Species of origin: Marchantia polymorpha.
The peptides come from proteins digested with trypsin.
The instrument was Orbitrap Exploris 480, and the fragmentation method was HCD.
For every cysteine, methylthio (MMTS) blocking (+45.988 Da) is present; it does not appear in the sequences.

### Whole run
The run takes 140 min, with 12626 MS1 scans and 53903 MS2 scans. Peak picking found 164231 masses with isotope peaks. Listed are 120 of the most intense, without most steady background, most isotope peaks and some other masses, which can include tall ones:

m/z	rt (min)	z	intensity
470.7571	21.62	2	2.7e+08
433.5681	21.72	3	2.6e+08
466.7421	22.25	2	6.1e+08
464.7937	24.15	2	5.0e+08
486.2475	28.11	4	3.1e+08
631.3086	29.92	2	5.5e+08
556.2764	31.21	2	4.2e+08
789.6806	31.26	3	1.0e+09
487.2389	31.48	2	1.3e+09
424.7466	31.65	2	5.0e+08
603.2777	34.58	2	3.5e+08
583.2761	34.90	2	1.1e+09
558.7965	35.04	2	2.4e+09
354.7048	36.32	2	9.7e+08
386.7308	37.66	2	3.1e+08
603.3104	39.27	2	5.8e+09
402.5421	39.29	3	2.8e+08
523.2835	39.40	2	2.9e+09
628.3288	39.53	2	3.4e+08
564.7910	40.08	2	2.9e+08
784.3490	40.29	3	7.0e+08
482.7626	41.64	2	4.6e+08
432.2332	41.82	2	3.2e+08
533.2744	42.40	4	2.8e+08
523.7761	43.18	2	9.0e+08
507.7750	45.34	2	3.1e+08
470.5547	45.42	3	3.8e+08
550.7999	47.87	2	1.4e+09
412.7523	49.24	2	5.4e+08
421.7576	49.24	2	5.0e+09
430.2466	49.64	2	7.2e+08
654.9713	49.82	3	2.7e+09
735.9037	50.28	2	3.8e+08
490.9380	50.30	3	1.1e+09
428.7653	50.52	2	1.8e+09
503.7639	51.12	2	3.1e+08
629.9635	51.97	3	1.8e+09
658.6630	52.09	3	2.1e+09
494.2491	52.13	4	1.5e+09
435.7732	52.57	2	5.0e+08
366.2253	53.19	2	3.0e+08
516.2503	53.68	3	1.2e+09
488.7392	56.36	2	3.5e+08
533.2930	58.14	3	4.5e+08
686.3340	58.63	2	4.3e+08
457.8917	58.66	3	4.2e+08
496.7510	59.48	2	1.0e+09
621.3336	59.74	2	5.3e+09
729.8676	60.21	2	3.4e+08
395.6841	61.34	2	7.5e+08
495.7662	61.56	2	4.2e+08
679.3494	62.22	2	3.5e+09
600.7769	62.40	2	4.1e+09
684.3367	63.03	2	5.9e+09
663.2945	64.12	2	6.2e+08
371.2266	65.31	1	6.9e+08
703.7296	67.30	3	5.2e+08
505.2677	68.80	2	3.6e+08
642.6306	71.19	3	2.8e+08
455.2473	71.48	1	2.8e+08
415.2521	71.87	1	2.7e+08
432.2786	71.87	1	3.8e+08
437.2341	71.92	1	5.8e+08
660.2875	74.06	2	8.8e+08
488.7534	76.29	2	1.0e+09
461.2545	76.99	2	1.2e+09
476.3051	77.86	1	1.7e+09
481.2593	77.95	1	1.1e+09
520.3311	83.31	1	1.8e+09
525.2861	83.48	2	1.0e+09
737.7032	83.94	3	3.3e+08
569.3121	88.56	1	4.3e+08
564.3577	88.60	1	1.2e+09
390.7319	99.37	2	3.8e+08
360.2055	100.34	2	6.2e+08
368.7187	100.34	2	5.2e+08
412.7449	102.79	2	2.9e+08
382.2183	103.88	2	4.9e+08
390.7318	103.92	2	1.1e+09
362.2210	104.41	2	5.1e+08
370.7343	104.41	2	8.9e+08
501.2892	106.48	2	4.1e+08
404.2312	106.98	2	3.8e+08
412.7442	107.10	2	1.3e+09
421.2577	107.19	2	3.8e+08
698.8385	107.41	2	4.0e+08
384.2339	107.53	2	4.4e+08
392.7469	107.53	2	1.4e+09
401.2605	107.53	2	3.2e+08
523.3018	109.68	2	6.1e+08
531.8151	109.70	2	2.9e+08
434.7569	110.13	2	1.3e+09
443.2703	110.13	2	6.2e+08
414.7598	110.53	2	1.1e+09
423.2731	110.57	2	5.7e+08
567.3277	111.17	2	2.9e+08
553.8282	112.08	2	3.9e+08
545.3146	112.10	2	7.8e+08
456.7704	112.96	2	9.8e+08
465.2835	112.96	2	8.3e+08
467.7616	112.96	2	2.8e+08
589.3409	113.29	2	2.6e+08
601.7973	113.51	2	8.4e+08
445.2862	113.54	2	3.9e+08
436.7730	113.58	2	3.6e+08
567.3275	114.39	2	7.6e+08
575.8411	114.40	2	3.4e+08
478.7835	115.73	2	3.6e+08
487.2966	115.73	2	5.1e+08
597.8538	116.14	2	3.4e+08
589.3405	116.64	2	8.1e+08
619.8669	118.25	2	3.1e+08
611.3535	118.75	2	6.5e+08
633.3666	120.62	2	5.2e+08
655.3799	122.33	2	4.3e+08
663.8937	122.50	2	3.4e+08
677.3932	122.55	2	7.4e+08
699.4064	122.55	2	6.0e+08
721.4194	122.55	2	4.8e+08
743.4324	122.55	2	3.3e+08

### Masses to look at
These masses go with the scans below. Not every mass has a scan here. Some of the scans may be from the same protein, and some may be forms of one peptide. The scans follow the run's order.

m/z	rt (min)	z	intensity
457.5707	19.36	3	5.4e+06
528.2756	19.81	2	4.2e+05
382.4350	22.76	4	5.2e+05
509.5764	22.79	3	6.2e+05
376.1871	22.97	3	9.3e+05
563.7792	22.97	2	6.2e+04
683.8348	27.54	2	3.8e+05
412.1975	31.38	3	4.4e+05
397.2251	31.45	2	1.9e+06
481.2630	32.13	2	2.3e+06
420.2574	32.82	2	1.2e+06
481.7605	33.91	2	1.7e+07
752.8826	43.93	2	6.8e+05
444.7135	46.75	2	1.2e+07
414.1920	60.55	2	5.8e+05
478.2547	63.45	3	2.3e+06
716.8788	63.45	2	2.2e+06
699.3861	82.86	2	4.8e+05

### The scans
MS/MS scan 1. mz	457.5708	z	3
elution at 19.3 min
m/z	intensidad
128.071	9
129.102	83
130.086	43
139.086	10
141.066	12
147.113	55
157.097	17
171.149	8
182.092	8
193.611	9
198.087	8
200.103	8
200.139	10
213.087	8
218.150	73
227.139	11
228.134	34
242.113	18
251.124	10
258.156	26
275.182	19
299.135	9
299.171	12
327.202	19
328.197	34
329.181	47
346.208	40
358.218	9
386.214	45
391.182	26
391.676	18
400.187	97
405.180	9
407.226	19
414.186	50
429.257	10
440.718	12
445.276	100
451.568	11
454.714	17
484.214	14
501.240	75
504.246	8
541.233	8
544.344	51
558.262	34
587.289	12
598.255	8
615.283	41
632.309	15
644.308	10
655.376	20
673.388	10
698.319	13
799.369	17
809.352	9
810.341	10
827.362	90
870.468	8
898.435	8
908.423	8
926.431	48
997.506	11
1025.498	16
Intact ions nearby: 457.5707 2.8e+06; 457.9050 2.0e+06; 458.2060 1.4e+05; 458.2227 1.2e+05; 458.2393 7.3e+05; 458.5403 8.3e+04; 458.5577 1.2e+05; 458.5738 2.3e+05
Putative peptide: RTQDGGT(-h2o)EVVQAK (90%)
Protein: Malate dehydrogenase (AXG93_4905s1040, A0A176VHL4)
Fragment assignments:
* 147.113 = y1
* 218.150 = y2
* 346.208 = y3
* 445.276 = y4
* 544.344 = y5
* 673.388 = y6
* 407.226 = y8²⁺
* 870.468 = y9
* 258.156 = b2
* 386.214 = b3
* 193.611 = b3²⁺
* 501.240 = b4
* 251.124 = b4²⁺
* 558.262 = b5
* 615.283 = b6
* 698.319 = b7
* 827.362 = b8
* 414.186 = b8²⁺
* 926.431 = b9
* 1025.498 = b10
* 129.102 = y1-H2O
* 130.086 = y1-NH3
* 200.139 = y2-H2O
* 328.197 = y3-H2O
* 329.181 = y3-NH3
* 655.376 = y6-H2O
* 484.214 = b4-NH3
* 541.233 = b5-NH3
* 598.255 = b6-NH3
* 809.352 = b8-H2O
* 810.341 = b8-NH3
* 405.180 = b8-H2O²⁺
* 908.423 = b9-H2O
* 454.714 = b9-H2O²⁺
* 504.246 = b10-H2O²⁺
* 358.218 = a3
* 587.289 = a6
* 799.369 = a8
* 898.435 = a9
* 997.506 = a10
* 451.568 = parent-H2O³⁺
* 141.066 = GT(-h2o) internal
* 198.087 = GGT(-h2o) internal
* 200.103 = QA internal
* 213.087 = T(-h2o)E internal
* 228.134 = VQ internal
* 299.171 = VQA internal
* 327.202 = VVQ internal

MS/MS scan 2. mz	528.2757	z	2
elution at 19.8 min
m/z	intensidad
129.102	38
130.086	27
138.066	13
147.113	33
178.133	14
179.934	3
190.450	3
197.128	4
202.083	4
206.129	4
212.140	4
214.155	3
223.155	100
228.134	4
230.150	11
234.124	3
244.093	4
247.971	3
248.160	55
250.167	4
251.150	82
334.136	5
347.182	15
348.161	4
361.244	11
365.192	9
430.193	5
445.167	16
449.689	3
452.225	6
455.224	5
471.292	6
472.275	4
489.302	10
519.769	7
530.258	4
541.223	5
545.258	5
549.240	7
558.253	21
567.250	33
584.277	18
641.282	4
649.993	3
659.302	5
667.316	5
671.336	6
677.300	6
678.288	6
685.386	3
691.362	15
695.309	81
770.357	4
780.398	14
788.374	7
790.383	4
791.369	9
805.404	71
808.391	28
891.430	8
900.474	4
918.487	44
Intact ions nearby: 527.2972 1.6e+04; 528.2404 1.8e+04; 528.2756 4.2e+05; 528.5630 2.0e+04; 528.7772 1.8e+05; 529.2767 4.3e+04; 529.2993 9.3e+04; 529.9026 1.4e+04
Putative peptide: HLNSDQITK (99%)
Protein: AAA+ ATPase domain-containing protein (AXG93_131s1430, A0A176W1E8)
Fragment assignments:
* 147.113 = y1
* 248.160 = y2
* 361.244 = y3
* 489.302 = y4
* 691.362 = y6
* 805.404 = y7
* 918.487 = y8
* 251.150 = b2
* 365.192 = b3
* 452.225 = b4
* 567.250 = b5
* 695.309 = b6
* 348.161 = b6²⁺
* 808.391 = b7
* 455.224 = b8²⁺
* 129.102 = y1-H2O
* 130.086 = y1-NH3
* 230.150 = y2-H2O
* 471.292 = y4-H2O
* 472.275 = y4-NH3
* 788.374 = y7-NH3
* 900.474 = y8-H2O
* 347.182 = b3-H2O
* 549.240 = b5-H2O
* 677.300 = b6-H2O
* 678.288 = b6-NH3
* 790.383 = b7-H2O
* 791.369 = b7-NH3
* 891.430 = b8-H2O
* 223.155 = a2
* 667.316 = a6
* 780.398 = a7
* 519.769 = parent-NH3²⁺
* 202.083 = NS internal
* 228.134 = LN internal
* 244.093 = DQ internal
* 430.193 = LNSD internal
* 445.167 = NSDQ internal

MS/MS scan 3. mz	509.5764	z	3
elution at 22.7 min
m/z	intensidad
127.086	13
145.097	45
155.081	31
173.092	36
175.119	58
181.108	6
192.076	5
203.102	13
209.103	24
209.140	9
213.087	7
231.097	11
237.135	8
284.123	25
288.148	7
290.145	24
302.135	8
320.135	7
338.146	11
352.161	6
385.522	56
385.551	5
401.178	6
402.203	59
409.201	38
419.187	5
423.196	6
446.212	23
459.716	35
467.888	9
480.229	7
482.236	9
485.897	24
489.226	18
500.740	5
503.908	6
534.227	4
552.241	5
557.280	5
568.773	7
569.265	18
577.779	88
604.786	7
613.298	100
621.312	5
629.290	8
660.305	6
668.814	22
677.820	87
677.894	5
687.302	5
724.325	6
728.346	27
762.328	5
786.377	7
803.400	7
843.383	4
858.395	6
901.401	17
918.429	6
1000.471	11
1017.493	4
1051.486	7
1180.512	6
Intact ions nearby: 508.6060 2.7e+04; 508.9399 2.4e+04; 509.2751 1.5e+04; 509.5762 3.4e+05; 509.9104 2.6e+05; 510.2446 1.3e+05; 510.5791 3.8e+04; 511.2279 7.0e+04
Putative peptide: ATEAHVDVEREDR (99%)
Protein: Uncharacterized protein (AXG93_731s1190, A0A176VRU2)
Fragment assignments:
* 175.119 = y1
* 290.145 = y2
* 419.187 = y3
* 288.148 = y4²⁺
* 803.400 = y6
* 402.203 = y6²⁺
* 918.429 = y7
* 459.716 = y7²⁺
* 1017.493 = y8
* 577.779 = y9²⁺
* 613.298 = y10²⁺
* 409.201 = y10³⁺
* 677.820 = y11²⁺
* 728.346 = y12²⁺
* 485.897 = y12³⁺
* 173.092 = b2
* 302.135 = b3
* 724.325 = b7
* 401.178 = y3-H2O
* 557.280 = y4-H2O
* 687.302 = y5-NH3
* 786.377 = y6-NH3
* 901.401 = y7-NH3
* 1000.471 = y8-NH3
* 500.740 = y8-NH3²⁺
* 568.773 = y9-H2O²⁺
* 569.265 = y9-NH3²⁺
* 604.786 = y10-NH3²⁺
* 668.814 = y11-H2O²⁺
* 155.081 = b2-H2O
* 284.123 = b3-H2O
* 145.097 = a2
* 181.108 = AH-CO internal
* 203.102 = TE-CO internal
* 209.103 = AH internal
* 209.140 = HV-CO internal
* 213.087 = TE-H2O internal
* 231.097 = TE internal
* 237.135 = HV internal
* 320.135 = EAH-H2O internal
* 338.146 = EAH internal
* 352.161 = HVD internal
* 423.196 = AHVD internal

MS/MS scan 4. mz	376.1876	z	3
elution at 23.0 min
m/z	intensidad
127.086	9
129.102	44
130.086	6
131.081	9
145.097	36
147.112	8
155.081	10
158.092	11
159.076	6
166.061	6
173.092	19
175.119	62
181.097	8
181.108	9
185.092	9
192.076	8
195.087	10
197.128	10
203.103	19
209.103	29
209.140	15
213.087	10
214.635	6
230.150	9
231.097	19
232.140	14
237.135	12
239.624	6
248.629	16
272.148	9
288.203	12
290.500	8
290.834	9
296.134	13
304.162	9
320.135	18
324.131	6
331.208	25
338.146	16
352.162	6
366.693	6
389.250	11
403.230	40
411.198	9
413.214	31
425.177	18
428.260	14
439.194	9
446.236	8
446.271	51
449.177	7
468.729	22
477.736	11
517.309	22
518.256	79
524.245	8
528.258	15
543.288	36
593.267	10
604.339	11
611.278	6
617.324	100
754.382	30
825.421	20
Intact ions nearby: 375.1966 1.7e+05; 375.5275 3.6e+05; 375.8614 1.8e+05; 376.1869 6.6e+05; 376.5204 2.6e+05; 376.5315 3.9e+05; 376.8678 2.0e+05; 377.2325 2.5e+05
Relative to scan 3, this peptide measures about 400.17 Da lighter. Shared peaks include scan 3's b2 and y1. Shifted by that mass, divided by the ion's charge: that scan's y6 to 403.230 (y3 here), y7 to 518.256 (y4 here), y8 to 617.324 (y5 here), y10²⁺ to 413.214 (y7²⁺ here), y11²⁺ to 477.736 (y8²⁺ here).
Putative peptide: ATEAHVDVER (99%)
Protein: Uncharacterized protein (AXG93_731s1190, A0A176VRU2)
Fragment assignments:
* 175.119 = y1
* 304.162 = y2
* 403.230 = y3
* 518.256 = y4
* 617.324 = y5
* 754.382 = y6
* 825.421 = y7
* 413.214 = y7²⁺
* 477.736 = y8²⁺
* 528.258 = y9²⁺
* 173.092 = b2
* 158.092 = y1-NH3
* 468.729 = y8-H2O²⁺
* 155.081 = b2-H2O
* 145.097 = a2
* 181.108 = AH-CO internal
* 203.103 = TE-CO internal
* 209.103 = AH internal
* 209.140 = HV-CO internal
* 213.087 = TE-H2O internal
* 231.097 = TE internal
* 237.135 = HV internal
* 320.135 = EAH-H2O internal
* 338.146 = EAH internal
* 352.162 = HVD internal
* 439.194 = TEAH internal
Another precursor seems to contribute: TGHEVSAGTIR, 3+, precursor 376.53. Ions: b2 159.076, y2 288.203, b3 296.134, y3 389.250, b4 425.177, y4 446.271, y5 517.309, b5 524.245, y6 604.339, b6 611.278

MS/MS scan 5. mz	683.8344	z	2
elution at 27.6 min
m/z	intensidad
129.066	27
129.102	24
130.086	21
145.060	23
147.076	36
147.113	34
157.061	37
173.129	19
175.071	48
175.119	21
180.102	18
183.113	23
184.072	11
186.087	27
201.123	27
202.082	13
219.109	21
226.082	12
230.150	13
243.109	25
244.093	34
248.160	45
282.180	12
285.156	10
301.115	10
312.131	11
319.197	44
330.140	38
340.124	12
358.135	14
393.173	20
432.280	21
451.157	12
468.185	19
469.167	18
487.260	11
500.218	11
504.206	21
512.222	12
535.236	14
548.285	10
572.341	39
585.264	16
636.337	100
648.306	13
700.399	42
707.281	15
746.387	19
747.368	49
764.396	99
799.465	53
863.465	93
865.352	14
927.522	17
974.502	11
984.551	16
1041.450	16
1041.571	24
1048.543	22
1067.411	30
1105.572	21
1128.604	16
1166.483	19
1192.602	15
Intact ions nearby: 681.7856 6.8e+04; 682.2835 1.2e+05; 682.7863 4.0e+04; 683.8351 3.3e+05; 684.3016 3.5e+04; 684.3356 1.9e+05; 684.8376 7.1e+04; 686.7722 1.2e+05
Putative peptide: SSSGGQVQGM(ox)IATK (99%)
Protein: Uncharacterized protein (AXG93_731s1190, A0A176VRU2)
Fragment assignments:
* 147.113 = y1
* 248.160 = y2
* 319.197 = y3
* 432.280 = y4
* 636.337 = y6
* 764.396 = y7
* 863.465 = y8
* 1048.543 = y10
* 1105.572 = y11
* 1192.602 = y12
* 175.071 = b2
* 504.206 = b6
* 129.102 = y1-H2O
* 130.086 = y1-NH3
* 230.150 = y2-H2O
* 572.341 = y6-CH4SO
* 700.399 = y7-CH4SO
* 746.387 = y7-H2O
* 747.368 = y7-NH3
* 799.465 = y8-CH4SO
* 927.522 = y9-CH4SO
* 974.502 = y9-NH3
* 487.260 = y9-H2O²⁺
* 984.551 = y10-CH4SO
* 1041.571 = y11-CH4SO
* 1128.604 = y12-CH4SO
* 157.061 = b2-H2O
* 244.093 = b3-H2O
* 301.115 = b4-H2O
* 358.135 = b5-H2O
* 585.264 = b7-H2O
* 147.076 = a2
* 145.060 = SG internal
* 184.072 = SGG-H2O internal
* 186.087 = GQ internal
* 202.082 = SGG internal
* 243.109 = GGQ internal
* 285.156 = GQV internal
* 330.140 = SGGQ internal
Another precursor seems to contribute: VTVSDSAGDSDEGK, 2+, precursor 683.80. Ions: b2 201.123, y5 535.236, y7 707.281, y9 865.352, y11 1067.411, y12 1166.483

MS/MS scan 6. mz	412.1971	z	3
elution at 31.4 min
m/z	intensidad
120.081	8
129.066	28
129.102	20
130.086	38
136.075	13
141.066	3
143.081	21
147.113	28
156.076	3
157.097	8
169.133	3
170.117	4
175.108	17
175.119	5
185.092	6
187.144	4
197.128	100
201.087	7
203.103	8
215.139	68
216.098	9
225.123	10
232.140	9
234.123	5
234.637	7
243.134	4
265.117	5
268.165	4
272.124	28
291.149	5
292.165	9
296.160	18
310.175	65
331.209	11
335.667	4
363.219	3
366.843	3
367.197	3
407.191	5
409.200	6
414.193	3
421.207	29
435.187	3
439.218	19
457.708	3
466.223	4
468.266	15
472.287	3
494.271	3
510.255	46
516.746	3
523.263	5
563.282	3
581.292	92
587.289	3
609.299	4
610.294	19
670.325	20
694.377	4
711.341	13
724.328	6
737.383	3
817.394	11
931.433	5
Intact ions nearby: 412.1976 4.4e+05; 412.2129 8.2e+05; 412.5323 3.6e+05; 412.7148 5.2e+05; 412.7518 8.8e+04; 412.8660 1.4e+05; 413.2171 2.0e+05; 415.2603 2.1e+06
Putative peptide: TTTNFSDHVGR (99%)
Protein: Uncharacterized protein (AXG93_731s1190, A0A176VRU2)
Fragment assignments:
* 175.119 = y1
* 232.140 = y2
* 331.209 = y3
* 468.266 = y4
* 234.637 = y4²⁺
* 670.325 = y6
* 335.667 = y6²⁺
* 817.394 = y7
* 409.200 = y7²⁺
* 931.433 = y8
* 466.223 = y8²⁺
* 516.746 = y9²⁺
* 203.103 = b2
* 457.708 = y8-NH3²⁺
* 185.092 = b2-H2O
* 175.108 = a2
* 120.081 = imm F

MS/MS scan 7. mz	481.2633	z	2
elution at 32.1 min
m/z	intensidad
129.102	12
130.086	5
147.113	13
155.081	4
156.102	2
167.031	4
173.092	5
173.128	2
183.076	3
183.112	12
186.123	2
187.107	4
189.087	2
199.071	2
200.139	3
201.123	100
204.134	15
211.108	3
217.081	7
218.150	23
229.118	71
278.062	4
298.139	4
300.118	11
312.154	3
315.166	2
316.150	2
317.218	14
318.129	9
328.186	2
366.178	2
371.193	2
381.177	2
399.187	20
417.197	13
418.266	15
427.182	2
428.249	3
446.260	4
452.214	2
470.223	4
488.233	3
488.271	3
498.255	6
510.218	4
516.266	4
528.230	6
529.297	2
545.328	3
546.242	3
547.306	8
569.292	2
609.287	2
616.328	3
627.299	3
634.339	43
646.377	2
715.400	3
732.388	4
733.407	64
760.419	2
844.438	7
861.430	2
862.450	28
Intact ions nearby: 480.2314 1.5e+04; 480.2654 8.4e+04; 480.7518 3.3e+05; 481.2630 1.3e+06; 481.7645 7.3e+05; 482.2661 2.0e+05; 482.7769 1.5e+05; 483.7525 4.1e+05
Putative peptide: VEVSETVAK (99%)
Protein: Uncharacterized protein (AXG93_731s1190, A0A176VRU2)
Fragment assignments:
* 147.113 = y1
* 218.150 = y2
* 317.218 = y3
* 418.266 = y4
* 547.306 = y5
* 634.339 = y6
* 733.407 = y7
* 862.450 = y8
* 229.118 = b2
* 328.186 = b3
* 129.102 = y1-H2O
* 130.086 = y1-NH3
* 200.139 = y2-H2O
* 529.297 = y5-H2O
* 616.328 = y6-H2O
* 715.400 = y7-H2O
* 844.438 = y8-H2O
* 211.108 = b2-H2O
* 627.299 = b6-H2O
* 201.123 = a2
* 187.107 = VS internal
* 189.087 = SE-CO internal
* 199.071 = SE-H2O internal
* 217.081 = SE internal
* 298.139 = EVS-H2O internal
* 300.118 = SET-H2O internal
* 316.150 = EVS internal
* 318.129 = SET internal
* 417.197 = VSET internal

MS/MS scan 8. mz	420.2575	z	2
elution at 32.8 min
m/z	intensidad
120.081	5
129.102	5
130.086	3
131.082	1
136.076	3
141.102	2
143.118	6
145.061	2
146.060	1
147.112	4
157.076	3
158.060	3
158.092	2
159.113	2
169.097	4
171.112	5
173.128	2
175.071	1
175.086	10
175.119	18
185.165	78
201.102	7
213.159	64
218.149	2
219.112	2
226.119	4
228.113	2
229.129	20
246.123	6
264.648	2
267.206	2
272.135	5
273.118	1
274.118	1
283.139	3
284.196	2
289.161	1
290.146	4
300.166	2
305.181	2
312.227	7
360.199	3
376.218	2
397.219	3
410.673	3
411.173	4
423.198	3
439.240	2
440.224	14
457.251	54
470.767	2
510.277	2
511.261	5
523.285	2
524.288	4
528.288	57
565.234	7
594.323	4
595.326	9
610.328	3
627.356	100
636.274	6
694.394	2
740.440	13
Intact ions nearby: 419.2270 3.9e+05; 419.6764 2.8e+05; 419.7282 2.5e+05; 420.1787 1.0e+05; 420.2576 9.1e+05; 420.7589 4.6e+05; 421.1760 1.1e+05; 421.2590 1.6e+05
Putative peptide: VLVAPANR (99%)
Protein: Uncharacterized protein (AXG93_731s1190, A0A176VRU2)
Fragment assignments:
* 175.119 = y1
* 289.161 = y2
* 360.199 = y3
* 457.251 = y4
* 229.129 = y4²⁺
* 528.288 = y5
* 264.648 = y5²⁺
* 627.356 = y6
* 740.440 = y7
* 213.159 = b2
* 312.227 = b3
* 158.092 = y1-NH3
* 272.135 = y2-NH3
* 439.240 = y4-H2O
* 440.224 = y4-NH3
* 511.261 = y5-NH3
* 610.328 = y6-NH3
* 185.165 = a2
* 141.102 = AP-CO internal
* 143.118 = VA-CO internal
* 169.097 = AP internal
* 171.112 = VA internal
* 283.139 = PAN internal
* 284.196 = LVA internal

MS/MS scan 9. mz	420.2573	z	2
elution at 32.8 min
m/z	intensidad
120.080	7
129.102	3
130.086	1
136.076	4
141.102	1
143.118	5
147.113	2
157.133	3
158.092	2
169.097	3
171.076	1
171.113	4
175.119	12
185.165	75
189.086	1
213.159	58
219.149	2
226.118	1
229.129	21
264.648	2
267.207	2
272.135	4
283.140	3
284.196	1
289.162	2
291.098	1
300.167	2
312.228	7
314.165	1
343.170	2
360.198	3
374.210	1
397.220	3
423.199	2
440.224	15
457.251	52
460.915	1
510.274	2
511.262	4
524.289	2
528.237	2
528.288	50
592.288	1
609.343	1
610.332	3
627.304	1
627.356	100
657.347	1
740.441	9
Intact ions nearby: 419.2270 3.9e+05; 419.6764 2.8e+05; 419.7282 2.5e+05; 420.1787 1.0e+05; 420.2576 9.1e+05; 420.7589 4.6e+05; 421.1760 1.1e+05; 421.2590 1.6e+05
Same precursor as scan 8 and at about the same time. The peaks in common include that scan's y2, y3, y4, y4²⁺, y5, y5²⁺, y6 and y7.
Putative peptide: VLVAPANR (99%)
Protein: Uncharacterized protein (AXG93_731s1190, A0A176VRU2)
Fragment assignments:
* 175.119 = y1
* 289.162 = y2
* 360.198 = y3
* 457.251 = y4
* 229.129 = y4²⁺
* 528.288 = y5
* 264.648 = y5²⁺
* 627.356 = y6
* 740.441 = y7
* 213.159 = b2
* 312.228 = b3
* 158.092 = y1-NH3
* 272.135 = y2-NH3
* 343.170 = y3-NH3
* 440.224 = y4-NH3
* 511.262 = y5-NH3
* 610.332 = y6-NH3
* 185.165 = a2
* 141.102 = AP-CO internal
* 143.118 = VA-CO internal
* 169.097 = AP internal
* 171.113 = VA internal
* 283.140 = PAN internal
* 284.196 = LVA internal

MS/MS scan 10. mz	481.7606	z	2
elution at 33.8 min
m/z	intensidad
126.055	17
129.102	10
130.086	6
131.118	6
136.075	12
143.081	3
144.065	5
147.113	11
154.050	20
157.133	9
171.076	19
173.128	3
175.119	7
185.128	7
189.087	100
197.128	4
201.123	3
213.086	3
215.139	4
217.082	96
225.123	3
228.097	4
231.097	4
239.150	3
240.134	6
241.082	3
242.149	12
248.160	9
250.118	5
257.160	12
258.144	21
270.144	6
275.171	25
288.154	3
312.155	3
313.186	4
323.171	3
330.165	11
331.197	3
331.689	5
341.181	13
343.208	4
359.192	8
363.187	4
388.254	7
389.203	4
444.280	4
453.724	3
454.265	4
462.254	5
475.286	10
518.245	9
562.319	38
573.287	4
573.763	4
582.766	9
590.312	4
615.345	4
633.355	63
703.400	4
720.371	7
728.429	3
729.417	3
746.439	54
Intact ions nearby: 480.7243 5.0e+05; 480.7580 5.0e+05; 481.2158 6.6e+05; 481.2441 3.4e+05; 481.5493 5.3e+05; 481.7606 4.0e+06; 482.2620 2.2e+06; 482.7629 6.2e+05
Putative peptide: SELASSIQK (99%)
Protein: Malate dehydrogenase (AXG93_4905s1040, A0A176VHL4)
Fragment assignments:
* 147.113 = y1
* 275.171 = y2
* 388.254 = y3
* 475.286 = y4
* 562.319 = y5
* 633.355 = y6
* 746.439 = y7
* 217.082 = b2
* 330.165 = b3
* 129.102 = y1-H2O
* 130.086 = y1-NH3
* 257.160 = y2-H2O
* 258.144 = y2-NH3
* 615.345 = y6-H2O
* 728.429 = y7-H2O
* 729.417 = y7-NH3
* 312.155 = b3-H2O
* 189.087 = a2
* 157.133 = LA-CO internal
* 173.128 = SI-CO internal
* 185.128 = LA internal
* 201.123 = SI internal
* 242.149 = IQ internal
* 270.144 = SSI-H2O internal
* 288.154 = SSI internal
* 359.192 = LASS internal

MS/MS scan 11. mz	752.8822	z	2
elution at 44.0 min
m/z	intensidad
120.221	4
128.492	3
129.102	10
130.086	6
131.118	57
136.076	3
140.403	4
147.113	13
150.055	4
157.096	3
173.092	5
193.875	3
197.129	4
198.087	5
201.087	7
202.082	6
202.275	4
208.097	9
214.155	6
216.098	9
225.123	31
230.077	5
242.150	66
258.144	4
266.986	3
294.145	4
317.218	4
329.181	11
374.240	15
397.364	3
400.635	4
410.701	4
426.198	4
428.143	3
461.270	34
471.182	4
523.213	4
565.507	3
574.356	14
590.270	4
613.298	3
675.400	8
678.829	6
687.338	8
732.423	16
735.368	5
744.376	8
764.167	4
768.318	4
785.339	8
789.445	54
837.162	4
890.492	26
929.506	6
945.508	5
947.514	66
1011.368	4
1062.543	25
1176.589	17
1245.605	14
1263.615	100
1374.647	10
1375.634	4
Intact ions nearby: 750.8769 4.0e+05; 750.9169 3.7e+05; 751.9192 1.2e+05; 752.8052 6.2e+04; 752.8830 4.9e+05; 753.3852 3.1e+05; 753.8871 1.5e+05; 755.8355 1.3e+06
Putative peptide: LQSNDGTGGTISGGIK (99%)
Protein: Uncharacterized protein (AXG93_731s1190, A0A176VRU2)
Fragment assignments:
* 147.113 = y1
* 317.218 = y3
* 374.240 = y4
* 461.270 = y5
* 574.356 = y6
* 675.400 = y7
* 732.423 = y8
* 789.445 = y9
* 890.492 = y10
* 947.514 = y11
* 1062.543 = y12
* 1176.589 = y13
* 1263.615 = y14
* 242.150 = b2
* 329.181 = b3
* 129.102 = y1-H2O
* 130.086 = y1-NH3
* 929.506 = y11-H2O
* 1245.605 = y14-H2O
* 1374.647 = y15-NH3
* 687.338 = y15-H2O²⁺
* 225.123 = b2-NH3
* 426.198 = b4-NH3
* 214.155 = a2
* 744.376 = parent-NH3²⁺
* 198.087 = QS-H2O internal
* 202.082 = SN internal
* 216.098 = QS internal
* 230.077 = ND internal
* 258.144 = ISG internal

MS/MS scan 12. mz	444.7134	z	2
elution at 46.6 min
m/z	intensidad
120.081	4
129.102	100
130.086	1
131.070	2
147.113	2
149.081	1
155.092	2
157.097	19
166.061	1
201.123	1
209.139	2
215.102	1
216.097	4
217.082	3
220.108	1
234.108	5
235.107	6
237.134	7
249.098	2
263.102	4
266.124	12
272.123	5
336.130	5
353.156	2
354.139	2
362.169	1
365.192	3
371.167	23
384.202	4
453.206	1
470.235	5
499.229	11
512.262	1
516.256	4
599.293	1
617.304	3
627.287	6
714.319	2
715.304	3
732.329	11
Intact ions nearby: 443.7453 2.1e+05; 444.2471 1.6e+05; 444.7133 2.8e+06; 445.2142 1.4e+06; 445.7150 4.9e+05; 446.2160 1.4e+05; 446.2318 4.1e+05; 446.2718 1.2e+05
Putative peptide: GVDFVHQS (99%)
Protein: Malate dehydrogenase (AXG93_4905s1040, A0A176VHL4)
Fragment assignments:
* 234.108 = y2
* 371.167 = y3
* 470.235 = y4
* 617.304 = y5
* 732.329 = y6
* 157.097 = b2
* 272.123 = b3
* 216.097 = y2-H2O
* 217.082 = y2-NH3
* 353.156 = y3-H2O
* 354.139 = y3-NH3
* 453.206 = y4-NH3
* 599.293 = y5-H2O
* 714.319 = y6-H2O
* 715.304 = y6-NH3
* 129.102 = a2
* 209.139 = VH-CO internal
* 215.102 = VD internal
* 235.107 = DF-CO internal
* 237.134 = VH internal
* 263.102 = DF internal
* 266.124 = HQ internal
* 362.169 = VDF internal
* 365.192 = VHQ internal
* 384.202 = FVH internal
* 499.229 = DFVH internal
* 512.262 = FVHQ internal
* 120.081 = imm F

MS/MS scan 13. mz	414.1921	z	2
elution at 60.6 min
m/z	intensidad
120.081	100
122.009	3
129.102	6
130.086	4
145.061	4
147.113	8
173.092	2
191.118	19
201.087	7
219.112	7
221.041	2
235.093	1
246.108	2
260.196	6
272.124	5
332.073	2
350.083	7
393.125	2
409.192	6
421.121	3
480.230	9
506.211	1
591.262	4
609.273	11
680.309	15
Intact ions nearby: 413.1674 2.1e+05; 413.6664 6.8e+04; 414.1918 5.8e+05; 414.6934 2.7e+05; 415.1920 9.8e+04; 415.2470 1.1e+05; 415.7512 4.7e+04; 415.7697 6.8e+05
Putative peptide: FAEACLK (99%)
Protein: Malate dehydrogenase (AXG93_4905s1040, A0A176VHL4)
Fragment assignments:
* 147.113 = y1
* 260.196 = y2
* 409.192 = y3
* 480.230 = y4
* 609.273 = y5
* 680.309 = y6
* 219.112 = b2
* 129.102 = y1-H2O
* 130.086 = y1-NH3
* 591.262 = y5-H2O
* 191.118 = a2
* 173.092 = AE-CO internal
* 201.087 = AE internal
* 221.041 = AC internal
* 272.124 = AEA internal
* 332.073 = EAC-H2O internal
* 350.083 = EAC internal
* 421.121 = AEAC internal
* 120.081 = imm F

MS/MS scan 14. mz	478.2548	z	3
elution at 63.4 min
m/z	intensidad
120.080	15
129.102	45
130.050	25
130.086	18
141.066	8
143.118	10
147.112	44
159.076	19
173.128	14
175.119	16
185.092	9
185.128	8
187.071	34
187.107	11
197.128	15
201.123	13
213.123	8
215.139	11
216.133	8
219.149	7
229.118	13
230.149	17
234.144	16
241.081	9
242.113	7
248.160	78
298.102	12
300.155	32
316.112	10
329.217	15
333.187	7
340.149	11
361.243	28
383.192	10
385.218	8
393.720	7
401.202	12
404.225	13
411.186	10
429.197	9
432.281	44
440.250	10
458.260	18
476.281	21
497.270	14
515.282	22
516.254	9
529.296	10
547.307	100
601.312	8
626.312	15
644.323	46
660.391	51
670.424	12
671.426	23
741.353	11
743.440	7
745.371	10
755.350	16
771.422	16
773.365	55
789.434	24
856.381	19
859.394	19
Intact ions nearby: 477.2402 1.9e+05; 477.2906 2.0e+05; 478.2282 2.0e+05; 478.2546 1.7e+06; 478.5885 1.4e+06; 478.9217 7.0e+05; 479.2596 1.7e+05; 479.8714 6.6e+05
Putative peptide: KSLEGEELDALTK (99%)
Protein: Malate dehydrogenase (AXG93_4905s1040, A0A176VHL4)
Fragment assignments:
* 147.112 = y1
* 248.160 = y2
* 361.243 = y3
* 432.281 = y4
* 547.307 = y5
* 660.391 = y6
* 789.434 = y7
* 216.133 = b2
* 329.217 = b3
* 458.260 = b4
* 515.282 = b5
* 644.323 = b6
* 773.365 = b7
* 129.102 = y1-H2O
* 130.086 = y1-NH3
* 230.149 = y2-H2O
* 529.296 = y5-H2O
* 771.422 = y7-H2O
* 440.250 = b4-H2O
* 497.270 = b5-H2O
* 626.312 = b6-H2O
* 755.350 = b7-H2O
* 745.371 = a7
* 159.076 = EG-CO internal
* 173.128 = SL-CO internal
* 185.128 = AL internal
* 187.071 = EG internal
* 197.128 = LT-H2O internal
* 201.123 = SL internal
* 215.139 = LT internal
* 229.118 = LD internal
* 298.102 = EGE-H2O internal
* 300.155 = LEG internal
* 316.112 = EGE internal
* 401.202 = DALT internal
* 429.197 = LEGE internal

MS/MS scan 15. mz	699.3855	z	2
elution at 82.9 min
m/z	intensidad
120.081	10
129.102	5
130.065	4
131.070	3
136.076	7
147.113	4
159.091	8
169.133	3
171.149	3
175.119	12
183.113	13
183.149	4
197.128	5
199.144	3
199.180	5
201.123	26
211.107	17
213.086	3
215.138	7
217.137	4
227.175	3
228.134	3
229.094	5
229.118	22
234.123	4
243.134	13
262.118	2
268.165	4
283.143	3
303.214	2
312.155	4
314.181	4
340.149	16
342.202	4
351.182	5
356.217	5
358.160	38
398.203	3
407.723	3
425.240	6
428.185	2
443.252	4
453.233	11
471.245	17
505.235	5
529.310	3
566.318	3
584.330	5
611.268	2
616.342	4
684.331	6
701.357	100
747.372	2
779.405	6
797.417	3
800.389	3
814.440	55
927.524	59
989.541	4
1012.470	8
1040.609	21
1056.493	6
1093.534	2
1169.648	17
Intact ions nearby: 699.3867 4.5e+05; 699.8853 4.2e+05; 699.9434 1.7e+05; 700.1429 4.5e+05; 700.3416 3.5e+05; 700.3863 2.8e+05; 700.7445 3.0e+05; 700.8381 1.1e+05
Putative peptide: EVEIILPVNSER (99%)
Protein: Uncharacterized protein (AXG93_731s1190, A0A176VRU2)
Fragment assignments:
* 175.119 = y1
* 505.235 = y4
* 701.357 = y6
* 351.182 = y6²⁺
* 814.440 = y7
* 407.723 = y7²⁺
* 927.524 = y8
* 1040.609 = y9
* 1169.648 = y10
* 229.118 = b2
* 358.160 = b3
* 471.245 = b4
* 584.330 = b5
* 684.331 = y6-NH3
* 797.417 = y7-NH3
* 211.107 = b2-H2O
* 340.149 = b3-H2O
* 453.233 = b4-H2O
* 566.318 = b5-H2O
* 201.123 = a2
* 443.252 = a4
* 169.133 = PV-CO internal
* 197.128 = PV internal
* 199.180 = II-CO internal
* 215.138 = EI-CO internal
* 227.175 = II internal
* 243.134 = EI internal
* 342.202 = VEI internal
* 356.217 = EII internal
* 398.203 = PVNS internal

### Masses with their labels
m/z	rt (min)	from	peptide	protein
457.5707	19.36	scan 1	RTQDGGT(-h2o)EVVQAK	Malate dehydrogenase (A0A176VHL4)
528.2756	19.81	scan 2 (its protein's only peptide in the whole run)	HLNSDQITK	AAA+ ATPase domain-containing protein (A0A176W1E8) (rests on one peptide)
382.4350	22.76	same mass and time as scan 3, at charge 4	ATEAHVDVEREDR	Uncharacterized protein (A0A176VRU2)
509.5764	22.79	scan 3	ATEAHVDVEREDR	Uncharacterized protein (A0A176VRU2)
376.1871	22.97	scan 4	ATEAHVDVER	Uncharacterized protein (A0A176VRU2)
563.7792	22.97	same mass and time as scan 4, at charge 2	ATEAHVDVER	Uncharacterized protein (A0A176VRU2)
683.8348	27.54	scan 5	SSSGGQVQGM(ox)IATK	Uncharacterized protein (A0A176VRU2)
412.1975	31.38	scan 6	TTTNFSDHVGR	Uncharacterized protein (A0A176VRU2)
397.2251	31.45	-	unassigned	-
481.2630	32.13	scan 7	VEVSETVAK	Uncharacterized protein (A0A176VRU2)
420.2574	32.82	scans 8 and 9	VLVAPANR	Uncharacterized protein (A0A176VRU2)
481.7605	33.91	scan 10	SELASSIQK	Malate dehydrogenase (A0A176VHL4)
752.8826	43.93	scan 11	LQSNDGTGGTISGGIK	Uncharacterized protein (A0A176VRU2)
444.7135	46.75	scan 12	GVDFVHQS	Malate dehydrogenase (A0A176VHL4)
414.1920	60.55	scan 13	FAEACLK	Malate dehydrogenase (A0A176VHL4)
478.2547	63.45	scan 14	KSLEGEELDALTK	Malate dehydrogenase (A0A176VHL4)
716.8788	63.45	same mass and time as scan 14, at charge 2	KSLEGEELDALTK	Malate dehydrogenase (A0A176VHL4)
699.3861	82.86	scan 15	EVEIILPVNSER	Uncharacterized protein (A0A176VRU2)

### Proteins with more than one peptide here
- Scans 1, 10, 12, 13 and 14: 5 peptides of Malate dehydrogenase (AXG93_4905s1040, A0A176VHL4). These scans cover residues 226-251, 268-274 and 332-348 of its 348 residues.
- Scans 3, 4, 5, 6, 7, 8, 9, 11 and 15: 8 peptides of Uncharacterized protein (AXG93_731s1190, A0A176VRU2). These scans cover residues 650-657, 743-754, 868-878, 915-941, 959-974 and 977-985 of its 1149 residues.